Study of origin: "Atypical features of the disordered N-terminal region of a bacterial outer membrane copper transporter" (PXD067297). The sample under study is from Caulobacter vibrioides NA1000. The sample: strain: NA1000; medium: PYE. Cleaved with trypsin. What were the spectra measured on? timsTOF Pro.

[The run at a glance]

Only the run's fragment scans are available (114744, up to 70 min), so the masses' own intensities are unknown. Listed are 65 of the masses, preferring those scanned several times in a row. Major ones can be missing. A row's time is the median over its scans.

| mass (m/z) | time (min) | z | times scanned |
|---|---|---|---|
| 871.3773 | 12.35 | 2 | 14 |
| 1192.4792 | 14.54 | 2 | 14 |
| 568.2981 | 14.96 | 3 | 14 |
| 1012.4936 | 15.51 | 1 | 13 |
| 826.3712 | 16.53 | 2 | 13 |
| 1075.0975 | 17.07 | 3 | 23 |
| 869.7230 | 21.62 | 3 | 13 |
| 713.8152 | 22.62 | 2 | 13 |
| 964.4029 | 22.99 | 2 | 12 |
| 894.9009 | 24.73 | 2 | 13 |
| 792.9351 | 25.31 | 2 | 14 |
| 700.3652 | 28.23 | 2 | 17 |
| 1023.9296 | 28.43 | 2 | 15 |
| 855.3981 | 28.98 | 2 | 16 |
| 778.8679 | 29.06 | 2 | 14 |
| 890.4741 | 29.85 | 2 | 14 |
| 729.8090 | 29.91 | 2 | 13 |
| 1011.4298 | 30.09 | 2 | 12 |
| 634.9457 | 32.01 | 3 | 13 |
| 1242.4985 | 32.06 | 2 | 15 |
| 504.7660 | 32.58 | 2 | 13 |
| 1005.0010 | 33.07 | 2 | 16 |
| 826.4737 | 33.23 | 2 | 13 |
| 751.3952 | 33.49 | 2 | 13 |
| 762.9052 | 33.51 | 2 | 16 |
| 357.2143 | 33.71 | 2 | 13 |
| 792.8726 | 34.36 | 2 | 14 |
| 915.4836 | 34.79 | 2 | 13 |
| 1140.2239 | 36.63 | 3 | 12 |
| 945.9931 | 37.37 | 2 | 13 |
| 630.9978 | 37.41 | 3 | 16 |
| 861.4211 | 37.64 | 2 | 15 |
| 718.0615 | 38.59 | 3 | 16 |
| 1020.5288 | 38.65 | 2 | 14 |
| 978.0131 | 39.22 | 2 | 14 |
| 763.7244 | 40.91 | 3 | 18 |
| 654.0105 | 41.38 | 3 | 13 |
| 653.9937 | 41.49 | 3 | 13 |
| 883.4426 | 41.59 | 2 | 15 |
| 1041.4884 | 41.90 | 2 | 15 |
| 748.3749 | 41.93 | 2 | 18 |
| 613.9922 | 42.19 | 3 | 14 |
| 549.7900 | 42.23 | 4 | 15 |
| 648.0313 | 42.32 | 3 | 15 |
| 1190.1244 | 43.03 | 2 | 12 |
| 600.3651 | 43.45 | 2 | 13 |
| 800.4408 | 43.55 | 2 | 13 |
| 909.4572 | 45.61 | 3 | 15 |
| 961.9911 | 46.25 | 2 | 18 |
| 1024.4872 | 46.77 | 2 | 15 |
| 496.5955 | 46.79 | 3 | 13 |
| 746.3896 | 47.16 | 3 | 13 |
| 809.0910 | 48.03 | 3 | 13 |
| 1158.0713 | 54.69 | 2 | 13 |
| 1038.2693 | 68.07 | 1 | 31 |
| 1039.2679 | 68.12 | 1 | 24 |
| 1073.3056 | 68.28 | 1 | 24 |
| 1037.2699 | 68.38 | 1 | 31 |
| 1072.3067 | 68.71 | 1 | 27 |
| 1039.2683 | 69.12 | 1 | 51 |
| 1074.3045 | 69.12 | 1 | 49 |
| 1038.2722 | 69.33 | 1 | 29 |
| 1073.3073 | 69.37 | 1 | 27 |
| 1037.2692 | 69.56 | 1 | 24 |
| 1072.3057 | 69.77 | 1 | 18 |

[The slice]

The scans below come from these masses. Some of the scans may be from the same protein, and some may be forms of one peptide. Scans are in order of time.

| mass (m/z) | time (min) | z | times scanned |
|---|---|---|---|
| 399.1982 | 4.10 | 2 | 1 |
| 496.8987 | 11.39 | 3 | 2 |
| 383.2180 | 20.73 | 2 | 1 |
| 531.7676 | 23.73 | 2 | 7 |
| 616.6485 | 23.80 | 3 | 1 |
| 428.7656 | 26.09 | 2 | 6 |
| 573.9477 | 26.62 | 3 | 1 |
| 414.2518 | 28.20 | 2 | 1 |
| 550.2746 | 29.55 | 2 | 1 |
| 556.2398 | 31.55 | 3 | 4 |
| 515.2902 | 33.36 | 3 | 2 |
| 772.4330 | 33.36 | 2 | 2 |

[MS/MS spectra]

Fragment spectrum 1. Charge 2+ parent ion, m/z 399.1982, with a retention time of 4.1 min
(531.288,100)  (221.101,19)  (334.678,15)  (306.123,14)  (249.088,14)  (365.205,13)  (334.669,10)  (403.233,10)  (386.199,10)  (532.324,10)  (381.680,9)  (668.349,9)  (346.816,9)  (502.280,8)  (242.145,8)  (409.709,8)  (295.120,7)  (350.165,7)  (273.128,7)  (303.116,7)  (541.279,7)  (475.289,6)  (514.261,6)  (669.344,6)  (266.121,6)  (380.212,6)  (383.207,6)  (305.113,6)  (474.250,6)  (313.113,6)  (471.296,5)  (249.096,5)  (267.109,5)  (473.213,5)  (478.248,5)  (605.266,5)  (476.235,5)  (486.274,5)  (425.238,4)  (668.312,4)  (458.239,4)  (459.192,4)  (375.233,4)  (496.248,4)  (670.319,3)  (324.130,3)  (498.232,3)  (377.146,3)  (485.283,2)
Potential peptides:
- EHGALDR, probability 0.95
Explained peaks:
y3+	403.233
y5+	531.288
y6+	668.349
y6++	334.678
b2+	267.109
b3+	324.130
y3-NH3+	386.199
y5-NH3+	514.261
b2-H2O+	249.096
b3-H2O+	306.123
b6-H2O+	605.266

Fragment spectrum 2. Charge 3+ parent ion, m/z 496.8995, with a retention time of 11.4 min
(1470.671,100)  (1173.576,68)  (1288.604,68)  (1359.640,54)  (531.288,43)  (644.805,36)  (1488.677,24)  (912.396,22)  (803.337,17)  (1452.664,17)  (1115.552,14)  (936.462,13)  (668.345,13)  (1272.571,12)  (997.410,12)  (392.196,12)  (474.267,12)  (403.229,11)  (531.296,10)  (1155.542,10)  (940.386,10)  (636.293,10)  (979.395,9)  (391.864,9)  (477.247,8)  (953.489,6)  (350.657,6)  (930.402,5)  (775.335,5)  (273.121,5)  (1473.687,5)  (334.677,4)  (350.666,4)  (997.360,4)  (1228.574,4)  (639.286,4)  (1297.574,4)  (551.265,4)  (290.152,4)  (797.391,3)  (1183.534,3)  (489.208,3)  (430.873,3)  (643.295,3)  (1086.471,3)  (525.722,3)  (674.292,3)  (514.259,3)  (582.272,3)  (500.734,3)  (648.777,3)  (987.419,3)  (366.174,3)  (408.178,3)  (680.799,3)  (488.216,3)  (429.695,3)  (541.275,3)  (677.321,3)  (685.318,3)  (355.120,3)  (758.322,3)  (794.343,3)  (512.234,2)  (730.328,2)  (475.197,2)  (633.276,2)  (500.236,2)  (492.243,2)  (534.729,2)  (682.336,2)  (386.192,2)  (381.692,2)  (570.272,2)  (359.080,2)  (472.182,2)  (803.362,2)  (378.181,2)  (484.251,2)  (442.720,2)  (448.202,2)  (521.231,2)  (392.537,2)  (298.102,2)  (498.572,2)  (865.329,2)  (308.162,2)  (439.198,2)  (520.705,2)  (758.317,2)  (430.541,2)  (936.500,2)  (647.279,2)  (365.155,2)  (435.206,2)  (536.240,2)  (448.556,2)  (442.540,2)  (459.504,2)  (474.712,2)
Compared with scan 1, the neutral mass is about 691.29 Da heavier. Shared peaks include that scan's y3+, y5+, y6+ and y6++.
Potential peptides:
- EADGYREHGALDR, probability 0.99
Explained peaks:
y3+	403.229
y4+	474.267
y5+	531.288
y6+	668.345
y6++	334.677
y7+	797.391
y8+	953.489
y8++	477.247
y10+	1173.576
y10+++	391.864
y11+	1288.604
y11++	644.805
y12+	1359.640
y2-NH3+	273.121
y5-NH3+	514.259
y8-NH3+	936.462
y11-NH3++	636.293
b3-H2O+	298.102
b6-H2O+	674.292
b7-H2O+	803.337
b8-H2O+	940.386
b9-H2O+	997.410
b10-H2O++	534.729
precursor+	1488.677
y10+++ M+1	392.196

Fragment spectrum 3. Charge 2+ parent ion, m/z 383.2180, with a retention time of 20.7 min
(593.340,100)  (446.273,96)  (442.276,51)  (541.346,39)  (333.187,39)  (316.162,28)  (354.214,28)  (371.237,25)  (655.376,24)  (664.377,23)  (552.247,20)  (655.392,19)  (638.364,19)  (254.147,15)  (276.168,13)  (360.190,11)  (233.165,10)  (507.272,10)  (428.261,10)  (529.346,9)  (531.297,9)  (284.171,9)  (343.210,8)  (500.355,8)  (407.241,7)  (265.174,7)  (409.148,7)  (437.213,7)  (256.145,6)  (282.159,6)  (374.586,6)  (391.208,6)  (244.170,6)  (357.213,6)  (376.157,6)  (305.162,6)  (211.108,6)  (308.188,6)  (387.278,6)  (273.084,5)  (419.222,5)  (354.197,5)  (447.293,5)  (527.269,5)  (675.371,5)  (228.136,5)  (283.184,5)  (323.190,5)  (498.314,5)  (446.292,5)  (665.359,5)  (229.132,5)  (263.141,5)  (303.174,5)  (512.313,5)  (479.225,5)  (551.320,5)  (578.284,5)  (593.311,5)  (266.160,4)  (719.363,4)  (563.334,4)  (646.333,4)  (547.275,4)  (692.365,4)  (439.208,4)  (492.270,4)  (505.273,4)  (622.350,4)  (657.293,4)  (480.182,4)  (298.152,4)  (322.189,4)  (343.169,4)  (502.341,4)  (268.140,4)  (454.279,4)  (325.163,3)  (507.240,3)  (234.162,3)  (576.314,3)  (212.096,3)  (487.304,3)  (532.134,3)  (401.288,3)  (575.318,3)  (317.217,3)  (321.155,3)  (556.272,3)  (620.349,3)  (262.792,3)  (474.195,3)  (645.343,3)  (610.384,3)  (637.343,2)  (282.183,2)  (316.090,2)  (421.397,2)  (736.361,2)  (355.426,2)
Potential peptides:
- TAFISAR, probability 0.95
Explained peaks:
y3+	333.187
y4+	446.273
y5+	593.340
y6+	664.377
y2-NH3+	229.132
y3-NH3+	316.162
y4-H2O+	428.261
y5-NH3+	576.314

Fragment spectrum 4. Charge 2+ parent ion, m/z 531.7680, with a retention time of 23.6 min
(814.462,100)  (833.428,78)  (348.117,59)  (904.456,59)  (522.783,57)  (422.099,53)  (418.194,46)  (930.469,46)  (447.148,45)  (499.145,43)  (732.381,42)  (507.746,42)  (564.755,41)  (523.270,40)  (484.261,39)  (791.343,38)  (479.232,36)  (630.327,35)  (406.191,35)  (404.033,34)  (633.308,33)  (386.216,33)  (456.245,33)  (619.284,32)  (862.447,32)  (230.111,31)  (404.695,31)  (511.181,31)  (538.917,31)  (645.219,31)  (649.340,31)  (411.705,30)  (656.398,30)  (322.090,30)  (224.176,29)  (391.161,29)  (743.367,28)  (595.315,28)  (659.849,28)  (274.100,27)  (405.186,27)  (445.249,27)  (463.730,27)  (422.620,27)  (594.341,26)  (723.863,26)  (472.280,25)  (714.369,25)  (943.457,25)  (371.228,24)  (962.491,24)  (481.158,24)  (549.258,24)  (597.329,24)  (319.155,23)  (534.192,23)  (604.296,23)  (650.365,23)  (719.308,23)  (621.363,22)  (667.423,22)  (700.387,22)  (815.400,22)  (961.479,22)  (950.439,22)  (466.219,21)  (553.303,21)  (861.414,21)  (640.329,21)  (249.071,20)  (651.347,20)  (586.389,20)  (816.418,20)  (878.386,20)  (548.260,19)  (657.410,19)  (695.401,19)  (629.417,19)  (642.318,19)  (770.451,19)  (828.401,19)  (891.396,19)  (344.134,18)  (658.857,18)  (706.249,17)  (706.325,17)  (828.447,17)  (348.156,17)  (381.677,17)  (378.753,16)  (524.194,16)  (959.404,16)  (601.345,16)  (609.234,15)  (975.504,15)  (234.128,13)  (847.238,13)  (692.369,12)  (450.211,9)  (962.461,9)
Potential peptides:
- TGATLKLEDD, probability 0.99
Explained peaks:
y2+	249.071
y5+	619.284
y6+	732.381
y7+	833.428
y8+	904.456
y9+	961.479
b3+	230.111
b8+	814.462
y6-H2O+	714.369
y7-H2O+	815.400
y9-H2O+	943.457
b7-H2O+	667.423
b9-H2O++	456.245
y9+ M+1	962.491

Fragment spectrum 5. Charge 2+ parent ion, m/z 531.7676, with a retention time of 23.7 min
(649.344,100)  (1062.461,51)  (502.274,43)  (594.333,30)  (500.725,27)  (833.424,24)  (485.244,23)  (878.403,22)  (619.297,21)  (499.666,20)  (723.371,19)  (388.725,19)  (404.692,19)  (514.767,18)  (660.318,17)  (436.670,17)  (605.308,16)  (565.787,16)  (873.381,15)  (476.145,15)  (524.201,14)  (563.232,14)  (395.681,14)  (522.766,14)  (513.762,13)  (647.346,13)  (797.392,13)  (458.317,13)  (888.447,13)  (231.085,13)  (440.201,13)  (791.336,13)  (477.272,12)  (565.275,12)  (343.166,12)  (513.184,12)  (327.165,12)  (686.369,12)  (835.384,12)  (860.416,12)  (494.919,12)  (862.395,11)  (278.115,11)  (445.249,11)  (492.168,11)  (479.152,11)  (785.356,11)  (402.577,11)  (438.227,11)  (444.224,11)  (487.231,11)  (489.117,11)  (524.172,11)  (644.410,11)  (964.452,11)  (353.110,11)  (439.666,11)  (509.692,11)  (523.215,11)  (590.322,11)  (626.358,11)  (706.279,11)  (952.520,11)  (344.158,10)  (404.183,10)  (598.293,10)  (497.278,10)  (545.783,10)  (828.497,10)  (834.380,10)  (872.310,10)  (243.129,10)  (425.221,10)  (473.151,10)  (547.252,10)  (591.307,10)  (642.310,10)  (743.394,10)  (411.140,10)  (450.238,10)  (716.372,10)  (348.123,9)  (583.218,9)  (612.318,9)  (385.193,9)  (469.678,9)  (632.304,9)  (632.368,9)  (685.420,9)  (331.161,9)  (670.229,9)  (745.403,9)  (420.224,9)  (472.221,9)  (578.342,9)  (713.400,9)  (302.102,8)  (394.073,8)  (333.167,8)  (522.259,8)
Potential peptides:
- TGATLKLEDD, probability 0.90
Explained peaks:
y5+	619.297
y7+	833.424
b4+	331.161
b7+	685.420
y8-NH3++	444.224
precursor-H2O++	522.766

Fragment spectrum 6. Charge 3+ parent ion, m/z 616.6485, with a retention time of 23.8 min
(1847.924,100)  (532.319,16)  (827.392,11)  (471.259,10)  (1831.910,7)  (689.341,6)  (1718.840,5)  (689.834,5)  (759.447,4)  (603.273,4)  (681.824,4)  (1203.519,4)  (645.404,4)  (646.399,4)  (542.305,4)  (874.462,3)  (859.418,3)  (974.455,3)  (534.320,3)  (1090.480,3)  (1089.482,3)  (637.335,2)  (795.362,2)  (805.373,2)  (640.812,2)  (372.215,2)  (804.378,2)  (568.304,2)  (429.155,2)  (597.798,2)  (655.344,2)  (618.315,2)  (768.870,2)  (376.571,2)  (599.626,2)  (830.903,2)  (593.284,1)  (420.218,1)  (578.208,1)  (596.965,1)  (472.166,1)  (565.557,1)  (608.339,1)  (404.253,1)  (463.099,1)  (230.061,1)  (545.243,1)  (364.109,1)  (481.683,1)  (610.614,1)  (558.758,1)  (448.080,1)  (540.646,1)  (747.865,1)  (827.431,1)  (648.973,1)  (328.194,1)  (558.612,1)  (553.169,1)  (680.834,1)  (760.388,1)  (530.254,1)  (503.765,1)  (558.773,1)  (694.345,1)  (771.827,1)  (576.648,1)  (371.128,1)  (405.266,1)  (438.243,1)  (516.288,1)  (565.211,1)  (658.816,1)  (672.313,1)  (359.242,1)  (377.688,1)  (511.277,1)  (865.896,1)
Potential peptides:
- KLNDPSGDFDNLGATKR, probability 0.99
Explained peaks:
y5+	532.319
y6+	645.404
y7+	759.447
y8+	874.462
y9++	511.277
y12++	640.812
y13++	689.341
b4+	471.259
b5+	568.304
b6+	655.344
b8+	827.392
b9+	974.455
b10+	1089.482
b10++	545.243
b11+	1203.519
b12++	658.816
y13-NH3++	680.834
y15-NH3++	795.362
b6-H2O+	637.335
b7-H2O+	694.345
precursor+	1847.924
b10+ M+1	1090.480

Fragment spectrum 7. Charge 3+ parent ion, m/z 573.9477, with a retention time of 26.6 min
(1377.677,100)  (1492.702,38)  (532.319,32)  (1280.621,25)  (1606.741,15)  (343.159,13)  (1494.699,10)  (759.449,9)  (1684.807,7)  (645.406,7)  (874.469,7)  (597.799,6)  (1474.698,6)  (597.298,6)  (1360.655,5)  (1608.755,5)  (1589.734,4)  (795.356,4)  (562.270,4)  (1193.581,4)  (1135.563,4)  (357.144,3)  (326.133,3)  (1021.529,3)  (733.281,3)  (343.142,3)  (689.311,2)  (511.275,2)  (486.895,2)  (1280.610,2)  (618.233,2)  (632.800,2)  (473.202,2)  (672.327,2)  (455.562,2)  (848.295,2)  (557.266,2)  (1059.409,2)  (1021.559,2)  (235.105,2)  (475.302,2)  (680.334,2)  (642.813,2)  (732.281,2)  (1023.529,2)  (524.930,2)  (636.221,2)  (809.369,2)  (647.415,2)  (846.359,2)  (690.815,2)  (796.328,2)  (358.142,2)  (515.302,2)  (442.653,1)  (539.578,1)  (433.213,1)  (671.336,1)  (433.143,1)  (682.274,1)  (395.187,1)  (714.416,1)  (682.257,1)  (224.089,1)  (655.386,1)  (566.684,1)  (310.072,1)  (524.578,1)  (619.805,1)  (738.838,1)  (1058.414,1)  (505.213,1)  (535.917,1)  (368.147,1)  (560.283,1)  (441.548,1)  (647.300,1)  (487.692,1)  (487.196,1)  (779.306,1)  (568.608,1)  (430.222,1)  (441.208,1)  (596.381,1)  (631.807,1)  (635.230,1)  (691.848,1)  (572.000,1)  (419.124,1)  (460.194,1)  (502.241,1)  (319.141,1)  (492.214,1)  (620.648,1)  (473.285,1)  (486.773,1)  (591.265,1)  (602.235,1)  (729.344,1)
Relative to scan 6, this peptide measures about 128.10 Da lighter. Recurring here: that scan's y5+, y6+, y7+, y8+ and y9++. Moved by the same mass: scan 6's b4+ to 343.159 (b3+ here), b9+ to 846.359 (b8+ here).
Potential peptides:
- LNDPSGDFDNLGATKR, probability 0.99
Explained peaks:
y4+	475.302
y5+	532.319
y6+	645.406
y7+	759.449
y8+	874.469
y9+	1021.529
y9++	511.275
y11+	1193.581
y11++	597.298
y12+	1280.621
y13+	1377.677
y14+	1492.702
y15+	1606.741
b3+	343.159
b8+	846.359
y5-NH3+	515.302
y10-NH3++	560.283
y12-H2O++	631.807
y13-NH3+	1360.655
y13-H2O++	680.334
y14-H2O+	1474.698
y15-NH3+	1589.734
y15-NH3++	795.356
b3-NH3+	326.133
b7-NH3+	682.274
b10-NH3+	1058.414
y11++ M+1	597.799

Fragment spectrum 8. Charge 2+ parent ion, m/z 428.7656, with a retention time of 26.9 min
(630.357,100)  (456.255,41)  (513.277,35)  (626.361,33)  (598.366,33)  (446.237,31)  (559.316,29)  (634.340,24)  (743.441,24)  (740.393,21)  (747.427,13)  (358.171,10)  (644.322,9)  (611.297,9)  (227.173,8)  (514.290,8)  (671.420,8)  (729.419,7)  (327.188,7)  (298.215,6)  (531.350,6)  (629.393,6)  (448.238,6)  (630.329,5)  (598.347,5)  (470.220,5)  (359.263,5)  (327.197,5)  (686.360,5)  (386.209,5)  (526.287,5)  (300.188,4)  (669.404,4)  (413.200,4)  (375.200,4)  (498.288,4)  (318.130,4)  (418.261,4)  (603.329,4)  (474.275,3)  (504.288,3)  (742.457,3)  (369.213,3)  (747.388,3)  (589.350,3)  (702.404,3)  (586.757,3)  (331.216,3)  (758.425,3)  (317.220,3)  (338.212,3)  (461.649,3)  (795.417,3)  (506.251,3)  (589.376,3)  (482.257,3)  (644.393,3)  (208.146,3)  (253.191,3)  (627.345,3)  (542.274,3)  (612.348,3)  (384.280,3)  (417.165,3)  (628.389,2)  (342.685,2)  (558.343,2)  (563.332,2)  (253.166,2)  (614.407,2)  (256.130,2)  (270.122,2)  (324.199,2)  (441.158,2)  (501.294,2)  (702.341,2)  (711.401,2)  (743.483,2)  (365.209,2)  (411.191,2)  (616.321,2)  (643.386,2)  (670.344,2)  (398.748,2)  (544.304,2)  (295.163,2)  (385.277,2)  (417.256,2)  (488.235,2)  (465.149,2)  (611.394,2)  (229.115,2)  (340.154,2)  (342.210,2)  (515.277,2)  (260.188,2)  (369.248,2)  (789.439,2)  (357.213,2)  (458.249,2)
Potential peptides:
- ILAIAAER, probability 0.98
Explained peaks:
y3+	375.200
y4+	446.237
y5+	559.316
y6+	630.357
y7+	743.441
b2+	227.173
b3+	298.215
y3-NH3+	358.171
y6-H2O+	612.348
int LAIA	369.248

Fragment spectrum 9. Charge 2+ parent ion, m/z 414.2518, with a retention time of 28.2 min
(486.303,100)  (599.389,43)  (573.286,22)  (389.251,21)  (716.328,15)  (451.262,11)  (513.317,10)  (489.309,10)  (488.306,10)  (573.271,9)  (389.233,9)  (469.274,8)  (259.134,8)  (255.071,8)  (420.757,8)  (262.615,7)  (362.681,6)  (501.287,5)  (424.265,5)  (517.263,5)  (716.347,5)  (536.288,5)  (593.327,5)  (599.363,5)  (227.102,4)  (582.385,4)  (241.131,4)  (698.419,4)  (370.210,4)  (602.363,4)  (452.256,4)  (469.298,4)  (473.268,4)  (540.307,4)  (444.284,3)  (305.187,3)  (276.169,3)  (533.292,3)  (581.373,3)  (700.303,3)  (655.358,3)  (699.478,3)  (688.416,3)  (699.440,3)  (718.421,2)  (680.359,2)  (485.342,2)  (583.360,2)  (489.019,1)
Potential peptides:
- EVLPLTR, probability 0.98
Explained peaks:
y2+	276.169
y3+	389.251
y4+	486.303
y5+	599.389
y4-NH3+	469.274
y5-H2O+	581.373

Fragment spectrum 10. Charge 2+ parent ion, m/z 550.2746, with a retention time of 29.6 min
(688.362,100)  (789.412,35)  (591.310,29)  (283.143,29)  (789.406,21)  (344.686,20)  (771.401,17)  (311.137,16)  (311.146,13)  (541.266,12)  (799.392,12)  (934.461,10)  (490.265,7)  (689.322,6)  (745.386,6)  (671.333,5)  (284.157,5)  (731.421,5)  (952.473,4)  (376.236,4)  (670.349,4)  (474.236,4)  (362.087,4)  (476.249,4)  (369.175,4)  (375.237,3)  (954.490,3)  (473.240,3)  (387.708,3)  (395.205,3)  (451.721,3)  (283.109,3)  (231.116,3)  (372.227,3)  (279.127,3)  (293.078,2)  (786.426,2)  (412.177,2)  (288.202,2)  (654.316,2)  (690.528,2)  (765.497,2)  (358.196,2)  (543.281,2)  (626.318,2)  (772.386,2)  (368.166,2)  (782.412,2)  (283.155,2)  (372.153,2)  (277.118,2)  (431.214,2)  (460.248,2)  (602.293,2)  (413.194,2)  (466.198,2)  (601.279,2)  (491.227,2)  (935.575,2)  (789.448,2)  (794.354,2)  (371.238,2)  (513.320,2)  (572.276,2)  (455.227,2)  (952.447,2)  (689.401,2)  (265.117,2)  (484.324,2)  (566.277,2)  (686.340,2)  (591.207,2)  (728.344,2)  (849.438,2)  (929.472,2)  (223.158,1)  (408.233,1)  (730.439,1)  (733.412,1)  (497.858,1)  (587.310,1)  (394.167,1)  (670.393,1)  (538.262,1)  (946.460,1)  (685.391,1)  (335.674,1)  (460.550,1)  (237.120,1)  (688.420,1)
Potential peptides:
- FYTPTDSLR, probability 0.99
Explained peaks:
y2+	288.202
y3+	375.237
y4+	490.265
y5+	591.310
y6+	688.362
y6++	344.686
y7+	789.412
y7++	395.205
y8+	952.473
b2+	311.137
y4-NH3+	473.240
y4-NH3++	237.120
y6-H2O+	670.349
y6-NH3+	671.333
y6-H2O++	335.674
y7-H2O+	771.401
y7-NH3+	772.386
y8-H2O+	934.461
b4-H2O+	491.227
a2+	283.143
precursor-H2O++	541.266
int YT	265.117

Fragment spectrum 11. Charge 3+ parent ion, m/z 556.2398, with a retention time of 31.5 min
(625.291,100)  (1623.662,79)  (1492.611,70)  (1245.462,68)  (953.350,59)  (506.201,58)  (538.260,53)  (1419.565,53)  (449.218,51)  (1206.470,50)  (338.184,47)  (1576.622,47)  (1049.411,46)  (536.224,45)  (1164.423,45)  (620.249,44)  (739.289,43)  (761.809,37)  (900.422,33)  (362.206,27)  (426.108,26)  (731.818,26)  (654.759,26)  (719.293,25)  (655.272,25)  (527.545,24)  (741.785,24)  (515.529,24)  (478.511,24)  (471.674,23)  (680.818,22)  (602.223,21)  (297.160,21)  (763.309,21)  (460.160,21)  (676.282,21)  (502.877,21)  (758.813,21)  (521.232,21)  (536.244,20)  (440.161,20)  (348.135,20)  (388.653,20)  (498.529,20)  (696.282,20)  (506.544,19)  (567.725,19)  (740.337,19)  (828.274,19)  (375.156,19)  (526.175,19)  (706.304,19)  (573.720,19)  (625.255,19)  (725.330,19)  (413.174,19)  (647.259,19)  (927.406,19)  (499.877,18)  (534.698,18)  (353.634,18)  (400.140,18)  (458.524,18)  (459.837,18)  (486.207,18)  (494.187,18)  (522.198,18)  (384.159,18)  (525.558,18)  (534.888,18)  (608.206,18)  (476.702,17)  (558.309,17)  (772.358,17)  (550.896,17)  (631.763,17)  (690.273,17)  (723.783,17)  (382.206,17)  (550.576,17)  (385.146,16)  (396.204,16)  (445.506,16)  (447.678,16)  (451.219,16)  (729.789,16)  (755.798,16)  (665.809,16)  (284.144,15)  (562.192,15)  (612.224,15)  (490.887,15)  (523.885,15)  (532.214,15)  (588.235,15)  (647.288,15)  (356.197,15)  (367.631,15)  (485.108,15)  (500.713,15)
Potential peptides: no peptide assigned

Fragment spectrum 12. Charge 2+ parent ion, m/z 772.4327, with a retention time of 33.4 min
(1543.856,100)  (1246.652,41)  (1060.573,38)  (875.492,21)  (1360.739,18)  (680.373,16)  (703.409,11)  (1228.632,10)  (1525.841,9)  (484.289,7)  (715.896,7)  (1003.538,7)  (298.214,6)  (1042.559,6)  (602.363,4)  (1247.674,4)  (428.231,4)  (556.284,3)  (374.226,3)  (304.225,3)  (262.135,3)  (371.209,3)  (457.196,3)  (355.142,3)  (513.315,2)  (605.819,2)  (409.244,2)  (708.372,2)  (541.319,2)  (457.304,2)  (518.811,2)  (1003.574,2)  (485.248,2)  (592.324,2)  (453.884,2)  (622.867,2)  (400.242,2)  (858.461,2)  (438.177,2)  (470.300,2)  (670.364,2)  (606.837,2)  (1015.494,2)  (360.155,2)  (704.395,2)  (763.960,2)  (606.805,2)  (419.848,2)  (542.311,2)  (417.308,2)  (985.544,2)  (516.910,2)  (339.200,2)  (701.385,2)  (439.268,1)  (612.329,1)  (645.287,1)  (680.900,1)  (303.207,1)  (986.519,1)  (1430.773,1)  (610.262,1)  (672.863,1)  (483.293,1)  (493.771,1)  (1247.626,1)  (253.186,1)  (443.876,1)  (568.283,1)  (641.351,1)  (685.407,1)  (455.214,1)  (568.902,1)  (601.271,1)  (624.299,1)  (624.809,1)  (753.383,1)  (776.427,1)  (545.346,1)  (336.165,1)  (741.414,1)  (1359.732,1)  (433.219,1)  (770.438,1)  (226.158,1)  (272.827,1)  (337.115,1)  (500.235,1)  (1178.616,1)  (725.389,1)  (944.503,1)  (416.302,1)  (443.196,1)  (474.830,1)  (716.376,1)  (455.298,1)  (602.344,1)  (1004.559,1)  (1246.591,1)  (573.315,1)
Potential peptides:
- LAIWGQTATGELKR, probability 0.99
Explained peaks:
y3+	416.302
y4+	545.346
y5+	602.363
y6+	703.409
y8+	875.492
y9+	1003.538
y10+	1060.573
y11+	1246.652
y12+	1359.732
y12++	680.373
y13+	1430.773
y13++	715.896
b3+	298.214
b4+	484.289
b5+	541.319
y6-H2O+	685.407
y8-NH3+	858.461
y9-H2O+	985.544
y9-NH3+	986.519
y9-NH3++	493.771
y10-H2O+	1042.559
y11-H2O+	1228.632
b7-NH3+	753.383
a5+	513.315
precursor+	1543.856
int AIW	371.209
int AIWG	428.231
int IWGQ	485.248

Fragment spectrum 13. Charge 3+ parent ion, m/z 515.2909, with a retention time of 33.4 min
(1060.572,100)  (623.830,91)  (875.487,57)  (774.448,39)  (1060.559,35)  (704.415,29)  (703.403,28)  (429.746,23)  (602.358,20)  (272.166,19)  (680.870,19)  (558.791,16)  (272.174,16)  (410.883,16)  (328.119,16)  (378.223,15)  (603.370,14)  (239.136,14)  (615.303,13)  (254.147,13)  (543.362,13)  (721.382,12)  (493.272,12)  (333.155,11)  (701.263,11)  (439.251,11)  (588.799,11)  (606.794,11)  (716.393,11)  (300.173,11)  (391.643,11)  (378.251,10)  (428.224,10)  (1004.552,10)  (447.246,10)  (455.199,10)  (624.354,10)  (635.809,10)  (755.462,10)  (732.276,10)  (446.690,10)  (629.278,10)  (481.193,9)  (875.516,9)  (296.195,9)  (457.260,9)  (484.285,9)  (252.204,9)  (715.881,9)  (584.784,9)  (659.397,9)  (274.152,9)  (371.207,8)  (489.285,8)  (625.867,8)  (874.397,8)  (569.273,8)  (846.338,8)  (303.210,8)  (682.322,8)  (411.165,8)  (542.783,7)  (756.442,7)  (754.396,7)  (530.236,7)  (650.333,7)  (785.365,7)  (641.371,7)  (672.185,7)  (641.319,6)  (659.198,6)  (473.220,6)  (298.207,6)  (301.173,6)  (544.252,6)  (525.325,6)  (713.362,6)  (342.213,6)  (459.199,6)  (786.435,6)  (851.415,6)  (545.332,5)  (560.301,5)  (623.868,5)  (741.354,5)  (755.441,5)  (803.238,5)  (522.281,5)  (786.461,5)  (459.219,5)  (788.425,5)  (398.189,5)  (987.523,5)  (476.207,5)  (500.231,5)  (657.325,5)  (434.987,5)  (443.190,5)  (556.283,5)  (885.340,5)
The same neutral mass as scan 12, in a different charge state and at about the same time. The peaks in common include that scan's b3+, b4+, y5+, y6+, y8+, y10+ and y13++.
Potential peptides:
- LAIWGQTATGELKR, probability 0.99
Explained peaks:
y2+	303.210
y4+	545.332
y5+	602.358
y6+	703.403
y7+	774.448
y8+	875.487
y10+	1060.572
y11++	623.830
y13++	715.881
b3+	298.207
b4+	484.285
y7-H2O+	756.442
y8-NH3++	429.746
y9-H2O++	493.272
y10-NH3++	522.281
y11-NH3++	615.303
int AIW	371.207
int AIWG	428.224

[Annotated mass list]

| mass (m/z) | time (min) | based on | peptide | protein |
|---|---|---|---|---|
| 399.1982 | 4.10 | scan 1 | EHGALDR | TonB-dependent receptor (A0A0H3C8C8) |
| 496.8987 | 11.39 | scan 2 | EADGYREHGALDR | TonB-dependent receptor (A0A0H3C8C8) |
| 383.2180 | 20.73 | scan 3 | TAFISAR | TonB-dependent receptor (A0A0H3C8C8) |
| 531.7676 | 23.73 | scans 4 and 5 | TGATLKLEDD | PepSY superfamily protein (A0A0H3C6C0) |
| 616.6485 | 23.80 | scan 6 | KLNDPSGDFDNLGATKR | TonB-dependent receptor (A0A0H3C8C8) |
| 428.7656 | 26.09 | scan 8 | ILAIAAER | PepSY superfamily protein (A0A0H3C6C0) |
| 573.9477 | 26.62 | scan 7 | LNDPSGDFDNLGATKR | TonB-dependent receptor (A0A0H3C8C8) |
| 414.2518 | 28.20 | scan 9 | EVLPLTR | PepSY superfamily protein (A0A0H3C6C0) |
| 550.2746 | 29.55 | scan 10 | FYTPTDSLR | TonB-dependent receptor (A0A0H3C8C8) |
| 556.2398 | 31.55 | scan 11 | unlabelled | - |
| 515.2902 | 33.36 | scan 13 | LAIWGQTATGELKR | TonB-dependent receptor (A0A0H3C8C8) |
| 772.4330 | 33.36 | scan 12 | LAIWGQTATGELKR | TonB-dependent receptor (A0A0H3C8C8) |

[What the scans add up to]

- Scans 1, 2, 3, 6, 7, 10, 12 and 13: 7 peptides of TonB-dependent receptor (CCNA_01859, A0A0H3C8C8). These scans cover residues 210-222, 230-238, 501-531 and 668-674 of its 677 residues.
- Scans 4, 5, 8 and 9: 3 peptides of PepSY superfamily protein (CCNA_01361, A0A0H3C6C0). These scans cover residues 50-64 and 104-113 of its 113 residues.